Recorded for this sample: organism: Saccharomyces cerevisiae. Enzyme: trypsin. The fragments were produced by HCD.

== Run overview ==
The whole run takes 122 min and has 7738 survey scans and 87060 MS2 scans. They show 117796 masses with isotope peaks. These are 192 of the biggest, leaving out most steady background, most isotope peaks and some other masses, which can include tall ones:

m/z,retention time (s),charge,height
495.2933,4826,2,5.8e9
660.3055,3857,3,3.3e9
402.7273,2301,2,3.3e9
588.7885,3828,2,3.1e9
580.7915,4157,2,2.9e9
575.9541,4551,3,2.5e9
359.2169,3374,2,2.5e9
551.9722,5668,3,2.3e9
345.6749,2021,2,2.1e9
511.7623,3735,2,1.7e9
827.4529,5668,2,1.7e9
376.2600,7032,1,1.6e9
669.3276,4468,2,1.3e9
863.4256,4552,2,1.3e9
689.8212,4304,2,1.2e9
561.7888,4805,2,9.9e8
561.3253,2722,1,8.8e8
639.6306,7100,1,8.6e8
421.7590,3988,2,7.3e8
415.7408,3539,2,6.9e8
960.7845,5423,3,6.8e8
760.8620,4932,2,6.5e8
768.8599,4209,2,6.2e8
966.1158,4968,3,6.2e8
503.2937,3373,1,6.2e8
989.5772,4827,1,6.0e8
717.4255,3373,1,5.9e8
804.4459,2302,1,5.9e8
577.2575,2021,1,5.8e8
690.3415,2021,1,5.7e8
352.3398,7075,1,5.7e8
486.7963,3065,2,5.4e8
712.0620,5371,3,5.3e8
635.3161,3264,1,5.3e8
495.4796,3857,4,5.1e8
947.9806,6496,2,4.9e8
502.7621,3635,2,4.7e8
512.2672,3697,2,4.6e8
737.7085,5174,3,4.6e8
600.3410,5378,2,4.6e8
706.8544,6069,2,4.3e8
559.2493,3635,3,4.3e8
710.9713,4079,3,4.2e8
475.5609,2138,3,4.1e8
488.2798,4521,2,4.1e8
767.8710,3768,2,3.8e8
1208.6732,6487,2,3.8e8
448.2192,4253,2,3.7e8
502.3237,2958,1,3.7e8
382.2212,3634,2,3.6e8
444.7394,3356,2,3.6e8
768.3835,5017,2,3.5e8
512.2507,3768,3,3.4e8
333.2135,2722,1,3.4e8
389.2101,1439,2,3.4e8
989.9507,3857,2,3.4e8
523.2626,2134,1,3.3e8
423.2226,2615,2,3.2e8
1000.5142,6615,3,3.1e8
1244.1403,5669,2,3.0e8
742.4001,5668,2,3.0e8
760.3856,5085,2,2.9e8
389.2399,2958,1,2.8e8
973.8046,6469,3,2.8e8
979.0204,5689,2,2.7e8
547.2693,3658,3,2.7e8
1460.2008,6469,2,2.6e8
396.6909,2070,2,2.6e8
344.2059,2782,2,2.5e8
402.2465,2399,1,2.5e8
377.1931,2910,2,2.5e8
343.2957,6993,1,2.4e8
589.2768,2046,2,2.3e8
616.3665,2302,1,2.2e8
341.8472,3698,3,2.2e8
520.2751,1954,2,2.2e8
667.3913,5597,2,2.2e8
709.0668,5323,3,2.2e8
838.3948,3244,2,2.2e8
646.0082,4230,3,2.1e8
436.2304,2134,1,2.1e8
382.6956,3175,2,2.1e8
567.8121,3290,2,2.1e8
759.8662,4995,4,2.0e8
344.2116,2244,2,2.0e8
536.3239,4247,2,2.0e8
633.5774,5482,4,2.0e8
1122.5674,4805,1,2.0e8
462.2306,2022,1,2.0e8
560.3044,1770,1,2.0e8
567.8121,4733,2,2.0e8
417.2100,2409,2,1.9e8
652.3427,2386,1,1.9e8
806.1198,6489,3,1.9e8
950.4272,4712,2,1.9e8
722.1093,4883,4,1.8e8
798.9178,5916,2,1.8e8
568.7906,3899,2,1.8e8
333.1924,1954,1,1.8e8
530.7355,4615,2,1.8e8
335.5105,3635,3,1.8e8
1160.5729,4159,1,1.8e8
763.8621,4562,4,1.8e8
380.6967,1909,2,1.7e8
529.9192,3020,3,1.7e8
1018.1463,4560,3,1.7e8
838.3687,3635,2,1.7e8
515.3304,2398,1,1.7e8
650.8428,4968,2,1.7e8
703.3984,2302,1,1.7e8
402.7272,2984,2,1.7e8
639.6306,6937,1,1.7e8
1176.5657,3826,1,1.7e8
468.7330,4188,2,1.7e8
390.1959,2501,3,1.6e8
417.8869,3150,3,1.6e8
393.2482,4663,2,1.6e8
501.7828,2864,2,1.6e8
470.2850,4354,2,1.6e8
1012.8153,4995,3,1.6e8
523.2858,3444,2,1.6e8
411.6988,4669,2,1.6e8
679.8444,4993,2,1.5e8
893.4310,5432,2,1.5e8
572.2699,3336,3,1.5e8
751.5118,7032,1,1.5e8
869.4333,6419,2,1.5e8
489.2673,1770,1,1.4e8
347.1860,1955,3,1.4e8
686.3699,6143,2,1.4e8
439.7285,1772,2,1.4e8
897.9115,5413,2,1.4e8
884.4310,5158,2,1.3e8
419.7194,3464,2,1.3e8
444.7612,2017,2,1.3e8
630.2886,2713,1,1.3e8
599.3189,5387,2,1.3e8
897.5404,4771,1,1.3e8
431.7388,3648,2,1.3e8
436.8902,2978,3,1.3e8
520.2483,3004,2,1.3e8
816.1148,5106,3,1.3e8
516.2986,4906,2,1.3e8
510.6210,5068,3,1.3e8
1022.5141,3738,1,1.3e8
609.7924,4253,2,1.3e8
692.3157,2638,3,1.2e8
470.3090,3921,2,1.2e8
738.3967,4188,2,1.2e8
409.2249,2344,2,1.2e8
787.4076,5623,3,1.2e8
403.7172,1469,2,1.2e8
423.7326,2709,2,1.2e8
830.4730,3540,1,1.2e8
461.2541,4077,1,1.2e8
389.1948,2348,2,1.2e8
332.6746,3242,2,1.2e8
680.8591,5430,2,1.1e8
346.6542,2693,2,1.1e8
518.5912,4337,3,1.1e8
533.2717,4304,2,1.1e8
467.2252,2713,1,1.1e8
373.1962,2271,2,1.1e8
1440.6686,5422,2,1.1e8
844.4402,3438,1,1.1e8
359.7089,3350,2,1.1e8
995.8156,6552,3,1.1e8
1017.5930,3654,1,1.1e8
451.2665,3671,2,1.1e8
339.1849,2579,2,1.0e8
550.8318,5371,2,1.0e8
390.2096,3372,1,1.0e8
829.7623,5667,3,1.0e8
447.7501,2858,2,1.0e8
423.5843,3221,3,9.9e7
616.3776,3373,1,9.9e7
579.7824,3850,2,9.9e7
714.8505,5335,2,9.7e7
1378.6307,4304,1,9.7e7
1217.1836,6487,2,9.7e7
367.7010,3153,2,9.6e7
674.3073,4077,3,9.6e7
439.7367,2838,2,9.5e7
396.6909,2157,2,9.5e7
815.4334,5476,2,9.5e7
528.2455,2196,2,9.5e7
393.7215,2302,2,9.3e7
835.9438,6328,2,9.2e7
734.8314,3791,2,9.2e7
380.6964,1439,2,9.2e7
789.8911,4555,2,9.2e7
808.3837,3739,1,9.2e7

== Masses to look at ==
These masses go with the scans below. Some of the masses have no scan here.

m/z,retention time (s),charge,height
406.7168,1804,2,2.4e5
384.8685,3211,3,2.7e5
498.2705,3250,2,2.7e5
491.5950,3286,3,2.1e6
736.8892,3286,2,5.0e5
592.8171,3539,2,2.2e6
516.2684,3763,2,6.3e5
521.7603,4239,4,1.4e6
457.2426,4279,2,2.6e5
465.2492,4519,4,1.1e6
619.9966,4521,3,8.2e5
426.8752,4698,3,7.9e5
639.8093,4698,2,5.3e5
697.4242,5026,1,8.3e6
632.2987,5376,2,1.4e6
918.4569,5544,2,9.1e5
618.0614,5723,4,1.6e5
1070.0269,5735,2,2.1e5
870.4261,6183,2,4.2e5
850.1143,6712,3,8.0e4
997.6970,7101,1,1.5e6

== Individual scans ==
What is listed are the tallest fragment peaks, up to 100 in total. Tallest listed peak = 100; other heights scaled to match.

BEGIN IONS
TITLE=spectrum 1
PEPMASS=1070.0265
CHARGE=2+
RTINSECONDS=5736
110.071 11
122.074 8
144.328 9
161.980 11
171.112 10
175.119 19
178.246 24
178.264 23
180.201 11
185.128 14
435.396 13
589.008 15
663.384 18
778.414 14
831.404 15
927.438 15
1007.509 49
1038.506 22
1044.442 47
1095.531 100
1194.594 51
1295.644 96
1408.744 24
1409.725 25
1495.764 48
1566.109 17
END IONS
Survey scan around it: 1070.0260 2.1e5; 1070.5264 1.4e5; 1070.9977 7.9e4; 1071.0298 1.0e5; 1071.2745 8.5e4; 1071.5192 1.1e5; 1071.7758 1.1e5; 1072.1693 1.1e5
Explained peaks: 175.119: y1; 663.384: y5; 778.414: y6; 1095.531: y9; 1194.594: y10; 1295.644: y11; 1408.744: y12; 1495.764: y13; 185.128: b2; 927.438: b9-H2O
Best match: LADSEQSLTVSTEDVEFLR (99%)

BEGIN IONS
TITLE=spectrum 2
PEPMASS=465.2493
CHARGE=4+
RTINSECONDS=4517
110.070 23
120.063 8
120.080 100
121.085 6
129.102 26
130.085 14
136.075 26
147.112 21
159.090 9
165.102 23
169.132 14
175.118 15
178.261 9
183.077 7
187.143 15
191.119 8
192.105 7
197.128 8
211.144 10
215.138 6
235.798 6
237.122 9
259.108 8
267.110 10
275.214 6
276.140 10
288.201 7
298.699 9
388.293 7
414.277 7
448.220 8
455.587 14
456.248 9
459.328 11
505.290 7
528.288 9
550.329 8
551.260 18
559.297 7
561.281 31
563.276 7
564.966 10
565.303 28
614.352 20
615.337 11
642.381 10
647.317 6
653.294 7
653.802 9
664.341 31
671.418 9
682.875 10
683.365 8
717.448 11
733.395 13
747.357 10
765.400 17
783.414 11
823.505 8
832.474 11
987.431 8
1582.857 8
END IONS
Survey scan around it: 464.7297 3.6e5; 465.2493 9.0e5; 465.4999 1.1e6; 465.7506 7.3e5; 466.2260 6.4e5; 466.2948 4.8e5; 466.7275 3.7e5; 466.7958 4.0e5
Explained peaks: 147.112: y1; 388.293: y3; 459.328: y4; 298.699: y5 2+; 823.505: y7; 614.352: y10 2+; 682.875: y11 2+; 455.587: y11 3+; 1582.857: y13; 528.288: y13 3+; 129.102: y1-H2O; 130.085: y1-NH3; 783.414: y13-NH3 2+; 259.108: b2-NH3; 110.070: Imm-H; 120.080: Imm-F
Best match: FQAFHEFQNLHALKK (99%)

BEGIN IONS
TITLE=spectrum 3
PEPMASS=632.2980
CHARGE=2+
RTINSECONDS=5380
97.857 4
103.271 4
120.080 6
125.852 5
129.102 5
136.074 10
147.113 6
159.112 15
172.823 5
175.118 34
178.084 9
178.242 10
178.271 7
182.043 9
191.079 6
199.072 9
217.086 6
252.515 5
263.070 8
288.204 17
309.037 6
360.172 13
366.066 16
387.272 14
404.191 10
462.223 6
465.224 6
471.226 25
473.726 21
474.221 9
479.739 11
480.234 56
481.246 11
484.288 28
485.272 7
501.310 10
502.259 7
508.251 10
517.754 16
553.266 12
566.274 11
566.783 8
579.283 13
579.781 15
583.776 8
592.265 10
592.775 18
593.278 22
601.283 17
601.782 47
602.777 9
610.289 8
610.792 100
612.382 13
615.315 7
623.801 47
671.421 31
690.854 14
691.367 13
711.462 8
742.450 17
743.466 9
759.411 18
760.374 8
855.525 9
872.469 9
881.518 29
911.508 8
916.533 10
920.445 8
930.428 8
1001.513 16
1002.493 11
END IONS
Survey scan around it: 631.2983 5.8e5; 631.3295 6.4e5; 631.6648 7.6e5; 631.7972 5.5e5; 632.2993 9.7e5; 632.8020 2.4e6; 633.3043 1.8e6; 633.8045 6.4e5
Explained peaks: 175.118: y1; 288.204: y2; 759.411: y6; 872.469: y7; 1001.513: y8; 263.070: b2; 566.274: y9-NH3 2+; 199.072: b2-CH4SO
Best match: DM(ox)ELDENLLR (65%) / none of these (35%)

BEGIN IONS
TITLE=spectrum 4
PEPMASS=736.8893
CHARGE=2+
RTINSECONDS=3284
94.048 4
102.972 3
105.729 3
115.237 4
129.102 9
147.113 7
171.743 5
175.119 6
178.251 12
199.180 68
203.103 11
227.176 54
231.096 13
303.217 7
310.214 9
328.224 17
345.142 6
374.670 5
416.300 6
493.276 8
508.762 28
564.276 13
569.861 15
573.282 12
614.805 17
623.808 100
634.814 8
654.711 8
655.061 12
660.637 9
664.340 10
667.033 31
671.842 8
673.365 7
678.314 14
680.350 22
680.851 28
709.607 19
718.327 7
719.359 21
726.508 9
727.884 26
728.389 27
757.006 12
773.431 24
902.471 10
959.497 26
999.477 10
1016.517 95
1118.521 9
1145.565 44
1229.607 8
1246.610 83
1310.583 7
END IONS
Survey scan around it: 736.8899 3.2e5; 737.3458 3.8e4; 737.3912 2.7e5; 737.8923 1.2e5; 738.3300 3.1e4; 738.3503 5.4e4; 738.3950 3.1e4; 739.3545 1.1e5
Explained peaks: 147.113: y1; 303.217: y2; 416.300: y3; 773.431: y6; 902.471: y7; 959.497: y8; 1016.517: y9; 508.762: y9 2+; 1145.565: y10; 573.282: y10 2+; 1246.610: y11; 623.808: y11 2+; 680.350: y12 2+; 227.176: b2; 328.224: b3; 129.102: y1-H2O; 564.276: y10-H2O 2+; 614.805: y11-H2O 2+; 671.842: y12-NH3 2+; 310.214: b3-H2O; 199.180: a2; 727.884: p-H2O 2+; 203.103: TE-CO internal; 231.096: TE internal; 345.142: TEGG internal; 680.851: y12 2+ 13C; 728.389: p-H2O 2+ 13C
Best match: LLTEGGENENLRK (99%)

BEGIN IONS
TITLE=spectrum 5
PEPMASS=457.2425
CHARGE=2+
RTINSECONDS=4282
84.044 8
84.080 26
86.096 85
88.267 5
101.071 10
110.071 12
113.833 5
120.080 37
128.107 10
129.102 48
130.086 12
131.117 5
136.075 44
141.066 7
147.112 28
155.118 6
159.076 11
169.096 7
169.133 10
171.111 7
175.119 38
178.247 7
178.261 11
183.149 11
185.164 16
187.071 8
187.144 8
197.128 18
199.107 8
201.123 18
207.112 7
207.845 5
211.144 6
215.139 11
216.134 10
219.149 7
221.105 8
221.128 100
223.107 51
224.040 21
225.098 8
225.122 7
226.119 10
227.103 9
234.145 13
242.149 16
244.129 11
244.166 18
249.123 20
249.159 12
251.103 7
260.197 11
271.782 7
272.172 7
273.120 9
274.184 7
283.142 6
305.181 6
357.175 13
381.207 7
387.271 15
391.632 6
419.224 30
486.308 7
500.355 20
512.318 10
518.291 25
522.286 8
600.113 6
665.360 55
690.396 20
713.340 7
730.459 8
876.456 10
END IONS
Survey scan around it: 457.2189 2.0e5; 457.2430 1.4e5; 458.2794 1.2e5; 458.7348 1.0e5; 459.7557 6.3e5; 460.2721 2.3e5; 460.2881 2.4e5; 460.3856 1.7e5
Explained peaks: 147.112: y1; 234.145: y2; 305.181: y3; 419.224: y5; 518.291: y6; 665.360: y7; 249.123: b2; 129.102: y1-H2O; 130.086: y1-NH3; 216.134: y2-H2O; 221.128: a2; 273.120: GGAS internal; 84.080: Imm-K-NH3; 120.080: Imm-F
Best match: TFFVGGASK (99%)

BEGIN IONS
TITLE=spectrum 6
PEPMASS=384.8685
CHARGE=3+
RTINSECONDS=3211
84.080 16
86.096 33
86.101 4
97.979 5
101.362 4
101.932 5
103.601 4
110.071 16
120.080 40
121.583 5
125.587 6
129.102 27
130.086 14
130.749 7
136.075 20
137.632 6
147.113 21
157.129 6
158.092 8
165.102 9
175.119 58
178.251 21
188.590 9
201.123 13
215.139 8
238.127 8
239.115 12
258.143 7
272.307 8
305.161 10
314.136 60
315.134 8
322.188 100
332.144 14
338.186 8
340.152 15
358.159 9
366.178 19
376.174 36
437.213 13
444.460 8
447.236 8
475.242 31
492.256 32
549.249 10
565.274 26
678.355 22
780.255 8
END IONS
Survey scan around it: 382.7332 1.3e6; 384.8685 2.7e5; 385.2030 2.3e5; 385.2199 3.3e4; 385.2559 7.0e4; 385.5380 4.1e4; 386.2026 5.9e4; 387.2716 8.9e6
Explained peaks: 175.119: y1; 322.188: y2; 437.213: y3; 565.274: y4; 678.355: y5; 239.115: b2; 376.174: b3; 188.590: b3 2+; 475.242: b4; 238.127: b4 2+; 158.092: y1-NH3; 305.161: y2-NH3; 358.159: b3-H2O; 338.186: THV internal; 86.096: Imm-L/I; 110.071: Imm-H; 120.080: Imm-F
Best match: HTHVIQDFR (99%)

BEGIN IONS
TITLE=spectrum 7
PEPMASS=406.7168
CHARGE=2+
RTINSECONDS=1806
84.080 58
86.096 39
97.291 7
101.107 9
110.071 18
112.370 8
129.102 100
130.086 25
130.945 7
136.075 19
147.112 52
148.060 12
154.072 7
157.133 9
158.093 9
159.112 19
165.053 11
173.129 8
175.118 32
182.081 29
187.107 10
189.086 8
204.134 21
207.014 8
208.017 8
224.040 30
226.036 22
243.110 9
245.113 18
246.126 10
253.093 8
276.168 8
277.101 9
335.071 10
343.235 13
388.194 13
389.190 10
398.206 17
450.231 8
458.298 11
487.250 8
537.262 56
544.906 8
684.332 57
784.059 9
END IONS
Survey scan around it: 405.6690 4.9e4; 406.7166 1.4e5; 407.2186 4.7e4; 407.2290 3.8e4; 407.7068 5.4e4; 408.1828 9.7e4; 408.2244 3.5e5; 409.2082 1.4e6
Explained peaks: 175.118: y1; 537.262: y5; 684.332: y6; 276.168: b2; 450.231: b4; 158.093: y1-NH3; 101.107: a1; 398.206: p-NH3 2+; 84.080: Imm-K-NH3
Best match: KFSSTSR (95%)

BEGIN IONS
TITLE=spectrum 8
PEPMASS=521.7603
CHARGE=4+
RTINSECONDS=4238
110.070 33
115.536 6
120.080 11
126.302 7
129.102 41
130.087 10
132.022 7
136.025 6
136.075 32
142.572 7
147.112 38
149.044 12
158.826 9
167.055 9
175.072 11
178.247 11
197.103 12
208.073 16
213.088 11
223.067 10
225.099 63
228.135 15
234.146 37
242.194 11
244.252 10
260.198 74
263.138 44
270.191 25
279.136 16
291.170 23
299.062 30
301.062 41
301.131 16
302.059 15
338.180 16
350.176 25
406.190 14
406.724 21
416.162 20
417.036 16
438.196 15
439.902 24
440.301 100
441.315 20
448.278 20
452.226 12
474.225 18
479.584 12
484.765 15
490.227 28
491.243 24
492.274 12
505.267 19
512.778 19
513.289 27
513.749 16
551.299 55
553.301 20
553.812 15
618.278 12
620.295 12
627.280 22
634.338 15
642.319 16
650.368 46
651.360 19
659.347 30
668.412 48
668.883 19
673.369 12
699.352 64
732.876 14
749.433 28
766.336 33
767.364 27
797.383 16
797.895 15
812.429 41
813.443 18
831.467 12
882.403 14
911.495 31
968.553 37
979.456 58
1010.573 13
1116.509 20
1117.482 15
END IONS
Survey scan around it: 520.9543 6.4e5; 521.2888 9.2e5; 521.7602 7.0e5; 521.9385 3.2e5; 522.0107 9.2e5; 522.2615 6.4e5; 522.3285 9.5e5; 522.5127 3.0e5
Explained peaks: 147.112: y1; 234.146: y2; 491.243: y4; 620.295: y5; 767.364: y6; 490.227: y8 2+; 1116.509: y9; 627.280: y10 2+; 766.336: y12 2+; 270.191: b2; 440.301: b4; 668.412: b6; 831.467: b7; 484.765: b8 2+; 553.301: b9 2+; 659.347: b11 2+; 439.902: b11 3+; 732.876: b12 2+; 797.383: b13 2+; 129.102: y1-H2O; 130.087: y1-NH3; 474.225: y4-NH3; 618.278: y10-H2O 2+; 242.194: a2; 110.070: Imm-H; 120.080: Imm-F; 136.075: Imm-Y
Best match: RIIGLDYHHPDFEQESK (99%)

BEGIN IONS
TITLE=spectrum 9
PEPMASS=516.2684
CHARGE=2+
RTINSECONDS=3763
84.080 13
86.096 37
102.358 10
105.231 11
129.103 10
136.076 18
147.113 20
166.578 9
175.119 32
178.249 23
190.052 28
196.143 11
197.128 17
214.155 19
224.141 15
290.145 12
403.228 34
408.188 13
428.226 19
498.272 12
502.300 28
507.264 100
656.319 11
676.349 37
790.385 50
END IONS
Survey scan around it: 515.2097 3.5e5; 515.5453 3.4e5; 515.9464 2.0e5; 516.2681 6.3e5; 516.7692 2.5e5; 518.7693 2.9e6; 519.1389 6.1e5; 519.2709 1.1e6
Explained peaks: 175.119: y1; 290.145: y2; 403.228: y3; 502.300: y4; 676.349: y5; 790.385: y6; 224.141: b2-H2O; 214.155: a2; 507.264: p-H2O 2+; 86.096: Imm-L/I
Best match: QLNC[+71.0371]VIDR (90%)

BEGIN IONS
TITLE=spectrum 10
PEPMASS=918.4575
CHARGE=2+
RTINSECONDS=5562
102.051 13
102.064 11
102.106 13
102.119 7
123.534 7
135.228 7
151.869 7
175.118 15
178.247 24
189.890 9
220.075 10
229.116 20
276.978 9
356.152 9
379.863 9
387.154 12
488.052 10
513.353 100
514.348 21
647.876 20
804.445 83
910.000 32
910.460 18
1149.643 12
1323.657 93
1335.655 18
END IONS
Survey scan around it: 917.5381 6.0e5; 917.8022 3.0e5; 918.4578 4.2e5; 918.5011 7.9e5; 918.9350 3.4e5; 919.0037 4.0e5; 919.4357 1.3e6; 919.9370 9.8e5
Explained peaks: none made
Best match: no reliable match

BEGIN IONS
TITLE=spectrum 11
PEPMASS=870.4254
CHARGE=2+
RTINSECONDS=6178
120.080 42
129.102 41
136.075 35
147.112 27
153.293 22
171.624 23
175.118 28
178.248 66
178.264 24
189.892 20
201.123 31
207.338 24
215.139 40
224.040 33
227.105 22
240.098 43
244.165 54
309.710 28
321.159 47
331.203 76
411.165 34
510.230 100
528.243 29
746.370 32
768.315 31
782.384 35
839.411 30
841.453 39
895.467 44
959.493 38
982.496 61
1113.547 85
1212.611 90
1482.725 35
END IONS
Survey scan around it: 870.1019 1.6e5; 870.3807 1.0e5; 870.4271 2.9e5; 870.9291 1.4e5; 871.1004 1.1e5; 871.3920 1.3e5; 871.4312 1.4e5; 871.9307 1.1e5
Explained peaks: 147.112: y1; 321.159: y2; 782.384: y6; 895.467: y7; 982.496: y8; 1113.547: y9; 1212.611: y10; 1482.725: y13; 528.243: b5; 129.102: y1-H2O; 240.098: b2-H2O; 411.165: b4-H2O; 510.230: b5-H2O; 201.123: SL internal; 136.075: Imm-Y
Best match: EQGNVVMSLYNLAC[+71.0371]K (90%)

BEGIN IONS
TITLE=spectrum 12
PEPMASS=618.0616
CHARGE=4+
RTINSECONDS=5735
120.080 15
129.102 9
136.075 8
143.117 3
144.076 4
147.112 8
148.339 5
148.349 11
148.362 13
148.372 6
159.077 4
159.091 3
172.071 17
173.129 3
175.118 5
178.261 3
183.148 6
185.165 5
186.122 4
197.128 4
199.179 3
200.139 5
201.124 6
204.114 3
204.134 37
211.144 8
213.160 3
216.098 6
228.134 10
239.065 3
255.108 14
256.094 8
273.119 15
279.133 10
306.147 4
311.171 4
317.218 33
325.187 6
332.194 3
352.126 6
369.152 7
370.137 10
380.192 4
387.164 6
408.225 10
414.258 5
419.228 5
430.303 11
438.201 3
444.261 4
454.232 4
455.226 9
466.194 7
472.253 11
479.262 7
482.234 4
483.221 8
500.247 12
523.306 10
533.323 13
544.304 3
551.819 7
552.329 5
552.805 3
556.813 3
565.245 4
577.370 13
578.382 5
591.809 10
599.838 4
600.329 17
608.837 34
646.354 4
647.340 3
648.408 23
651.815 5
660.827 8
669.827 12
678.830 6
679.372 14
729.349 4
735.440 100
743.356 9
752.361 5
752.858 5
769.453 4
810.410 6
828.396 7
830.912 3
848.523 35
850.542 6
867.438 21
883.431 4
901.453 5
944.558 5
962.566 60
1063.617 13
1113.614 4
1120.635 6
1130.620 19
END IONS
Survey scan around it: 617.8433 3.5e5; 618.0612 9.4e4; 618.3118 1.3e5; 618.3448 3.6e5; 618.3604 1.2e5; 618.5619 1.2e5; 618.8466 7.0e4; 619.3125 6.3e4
Explained peaks: 147.112: y1; 332.194: y3; 479.262: y4; 679.372: y6; 810.410: y7; 867.438: y8; 380.192: b3; 828.396: b7; 591.809: b11 2+; 678.830: b13 2+; 752.361: b14 2+; 129.102: y1-H2O; 200.139: y2-H2O; 201.124: y2-NH3; 454.232: b8-H2O 2+; 669.827: b13-H2O 2+; 743.356: b14-H2O 2+; 120.080: Imm-F; 752.858: b14 2+ 13C
Best match: ELHPDHVPTVGSSFVGMSLFNAK (90%)

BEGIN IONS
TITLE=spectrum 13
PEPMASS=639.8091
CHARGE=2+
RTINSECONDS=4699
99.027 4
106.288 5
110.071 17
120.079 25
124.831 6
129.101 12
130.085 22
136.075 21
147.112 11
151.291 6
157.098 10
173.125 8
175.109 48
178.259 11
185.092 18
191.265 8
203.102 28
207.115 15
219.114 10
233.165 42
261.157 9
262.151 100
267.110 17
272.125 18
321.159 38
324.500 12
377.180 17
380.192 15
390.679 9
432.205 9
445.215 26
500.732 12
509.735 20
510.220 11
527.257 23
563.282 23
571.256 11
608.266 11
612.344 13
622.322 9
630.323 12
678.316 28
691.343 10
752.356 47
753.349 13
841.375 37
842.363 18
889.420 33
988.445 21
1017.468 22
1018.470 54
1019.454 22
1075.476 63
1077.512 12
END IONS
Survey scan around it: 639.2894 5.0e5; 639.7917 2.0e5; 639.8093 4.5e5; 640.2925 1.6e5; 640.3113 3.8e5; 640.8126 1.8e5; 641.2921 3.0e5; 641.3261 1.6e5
Explained peaks: 262.151: y2; 377.180: y3; 752.356: y6; 889.420: y7; 445.215: y7 2+; 1018.470: y8; 509.735: y8 2+; 261.157: b2; 527.257: b4; 1017.468: b8; 500.732: y8-H2O 2+; 233.165: a2; 380.192: IEH internal; 110.071: Imm-H; 120.079: Imm-F
Best match: FIEHIFDDSR (99%)

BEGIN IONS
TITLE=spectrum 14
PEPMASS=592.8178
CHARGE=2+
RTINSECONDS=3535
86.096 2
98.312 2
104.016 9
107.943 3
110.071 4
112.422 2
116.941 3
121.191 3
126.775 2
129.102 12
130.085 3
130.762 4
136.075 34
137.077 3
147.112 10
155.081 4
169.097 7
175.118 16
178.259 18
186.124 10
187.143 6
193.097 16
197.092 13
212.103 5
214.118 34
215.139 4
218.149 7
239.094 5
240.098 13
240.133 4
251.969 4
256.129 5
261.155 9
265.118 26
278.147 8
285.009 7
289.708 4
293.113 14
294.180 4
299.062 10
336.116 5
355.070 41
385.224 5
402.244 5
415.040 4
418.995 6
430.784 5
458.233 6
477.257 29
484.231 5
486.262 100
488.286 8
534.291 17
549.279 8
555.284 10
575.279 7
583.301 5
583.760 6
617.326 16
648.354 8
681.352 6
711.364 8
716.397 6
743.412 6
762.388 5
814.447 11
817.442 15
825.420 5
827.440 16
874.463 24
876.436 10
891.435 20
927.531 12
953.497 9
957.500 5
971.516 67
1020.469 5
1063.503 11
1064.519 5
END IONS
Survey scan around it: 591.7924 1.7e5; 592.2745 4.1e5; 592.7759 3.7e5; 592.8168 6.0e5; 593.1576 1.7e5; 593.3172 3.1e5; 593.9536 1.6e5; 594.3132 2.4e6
Explained peaks: 147.112: y1; 261.155: y2; 488.286: y4; 617.326: y5; 716.397: y6; 817.442: y7; 874.463: y8; 971.516: y9; 486.262: y9 2+; 214.118: b2; 129.102: y1-H2O; 130.085: y1-NH3; 953.497: y9-H2O; 477.257: y9-H2O 2+; 197.092: b2-NH3; 186.124: a2; 256.129: PGT internal; 86.096: Imm-L/I
Best match: VNPGTVENLNK (99%)

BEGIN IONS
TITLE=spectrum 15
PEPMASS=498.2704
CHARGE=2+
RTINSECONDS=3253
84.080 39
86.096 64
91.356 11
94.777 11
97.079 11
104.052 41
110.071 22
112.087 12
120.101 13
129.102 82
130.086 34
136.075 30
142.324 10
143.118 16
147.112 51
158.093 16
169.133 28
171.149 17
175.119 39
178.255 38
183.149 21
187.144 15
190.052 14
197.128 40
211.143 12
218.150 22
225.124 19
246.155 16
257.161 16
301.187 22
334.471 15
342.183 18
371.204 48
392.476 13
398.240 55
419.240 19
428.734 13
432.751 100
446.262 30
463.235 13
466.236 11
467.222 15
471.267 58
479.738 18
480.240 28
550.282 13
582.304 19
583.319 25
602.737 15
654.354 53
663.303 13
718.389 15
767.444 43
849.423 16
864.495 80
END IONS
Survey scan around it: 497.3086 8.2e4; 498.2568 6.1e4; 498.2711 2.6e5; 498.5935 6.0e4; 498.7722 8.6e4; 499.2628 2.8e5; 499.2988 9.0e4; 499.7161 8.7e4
Explained peaks: 147.112: y1; 446.262: y4; 583.319: y5; 654.354: y6; 767.444: y7; 864.495: y8; 432.751: y8 2+; 342.183: b3; 550.282: b5; 849.423: b8; 129.102: y1-H2O; 130.086: y1-NH3; 419.240: PIAH internal; 84.080: Imm-K-NH3; 86.096: Imm-L/I; 104.052: Imm-M; 110.071: Imm-H
Best match: MPIAHGIEK (99%)

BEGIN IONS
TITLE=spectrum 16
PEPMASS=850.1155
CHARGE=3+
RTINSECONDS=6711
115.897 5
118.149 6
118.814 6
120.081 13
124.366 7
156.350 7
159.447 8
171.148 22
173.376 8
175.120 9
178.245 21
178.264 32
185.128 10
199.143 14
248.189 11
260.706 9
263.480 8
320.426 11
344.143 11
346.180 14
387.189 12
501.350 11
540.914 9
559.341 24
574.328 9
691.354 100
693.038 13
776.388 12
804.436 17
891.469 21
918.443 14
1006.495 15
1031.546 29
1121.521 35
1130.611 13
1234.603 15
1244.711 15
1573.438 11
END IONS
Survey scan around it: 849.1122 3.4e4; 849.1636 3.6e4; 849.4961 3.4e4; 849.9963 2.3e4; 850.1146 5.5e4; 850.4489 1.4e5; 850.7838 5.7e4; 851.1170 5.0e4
Explained peaks: 175.120: y1; 691.354: y5; 346.180: y5 2+; 804.436: y6; 891.469: y7; 1006.495: y8; 1121.521: y9; 1234.603: y10; 199.143: b2; 574.328: b5; 918.443: b8; 1031.546: b9; 1130.611: b10; 171.148: a2; 185.128: LA internal; 344.143: LDD internal; 120.081: Imm-F
Best match: VVFDLSQELVLALDDSLPQQYR (99%)

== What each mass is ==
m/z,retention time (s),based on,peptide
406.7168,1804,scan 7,KFSSTSR
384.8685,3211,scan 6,HTHVIQDFR
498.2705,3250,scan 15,MPIAHGIEK
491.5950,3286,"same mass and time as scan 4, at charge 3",LLTEGGENENLRK
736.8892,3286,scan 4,LLTEGGENENLRK
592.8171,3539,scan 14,VNPGTVENLNK
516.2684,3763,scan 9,QLNC[+71.0371]VIDR
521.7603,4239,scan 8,RIIGLDYHHPDFEQESK
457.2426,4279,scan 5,TFFVGGASK
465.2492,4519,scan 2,FQAFHEFQNLHALKK
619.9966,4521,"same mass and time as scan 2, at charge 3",FQAFHEFQNLHALKK
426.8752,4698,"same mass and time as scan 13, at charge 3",FIEHIFDDSR
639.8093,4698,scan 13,FIEHIFDDSR
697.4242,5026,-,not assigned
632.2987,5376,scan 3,DM(ox)ELDENLLR (uncertain)
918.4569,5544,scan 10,not assigned
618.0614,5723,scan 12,ELHPDHVPTVGSSFVGMSLFNAK
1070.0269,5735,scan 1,LADSEQSLTVSTEDVEFLR
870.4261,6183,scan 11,EQGNVVMSLYNLAC[+71.0371]K
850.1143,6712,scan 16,VVFDLSQELVLALDDSLPQQYR
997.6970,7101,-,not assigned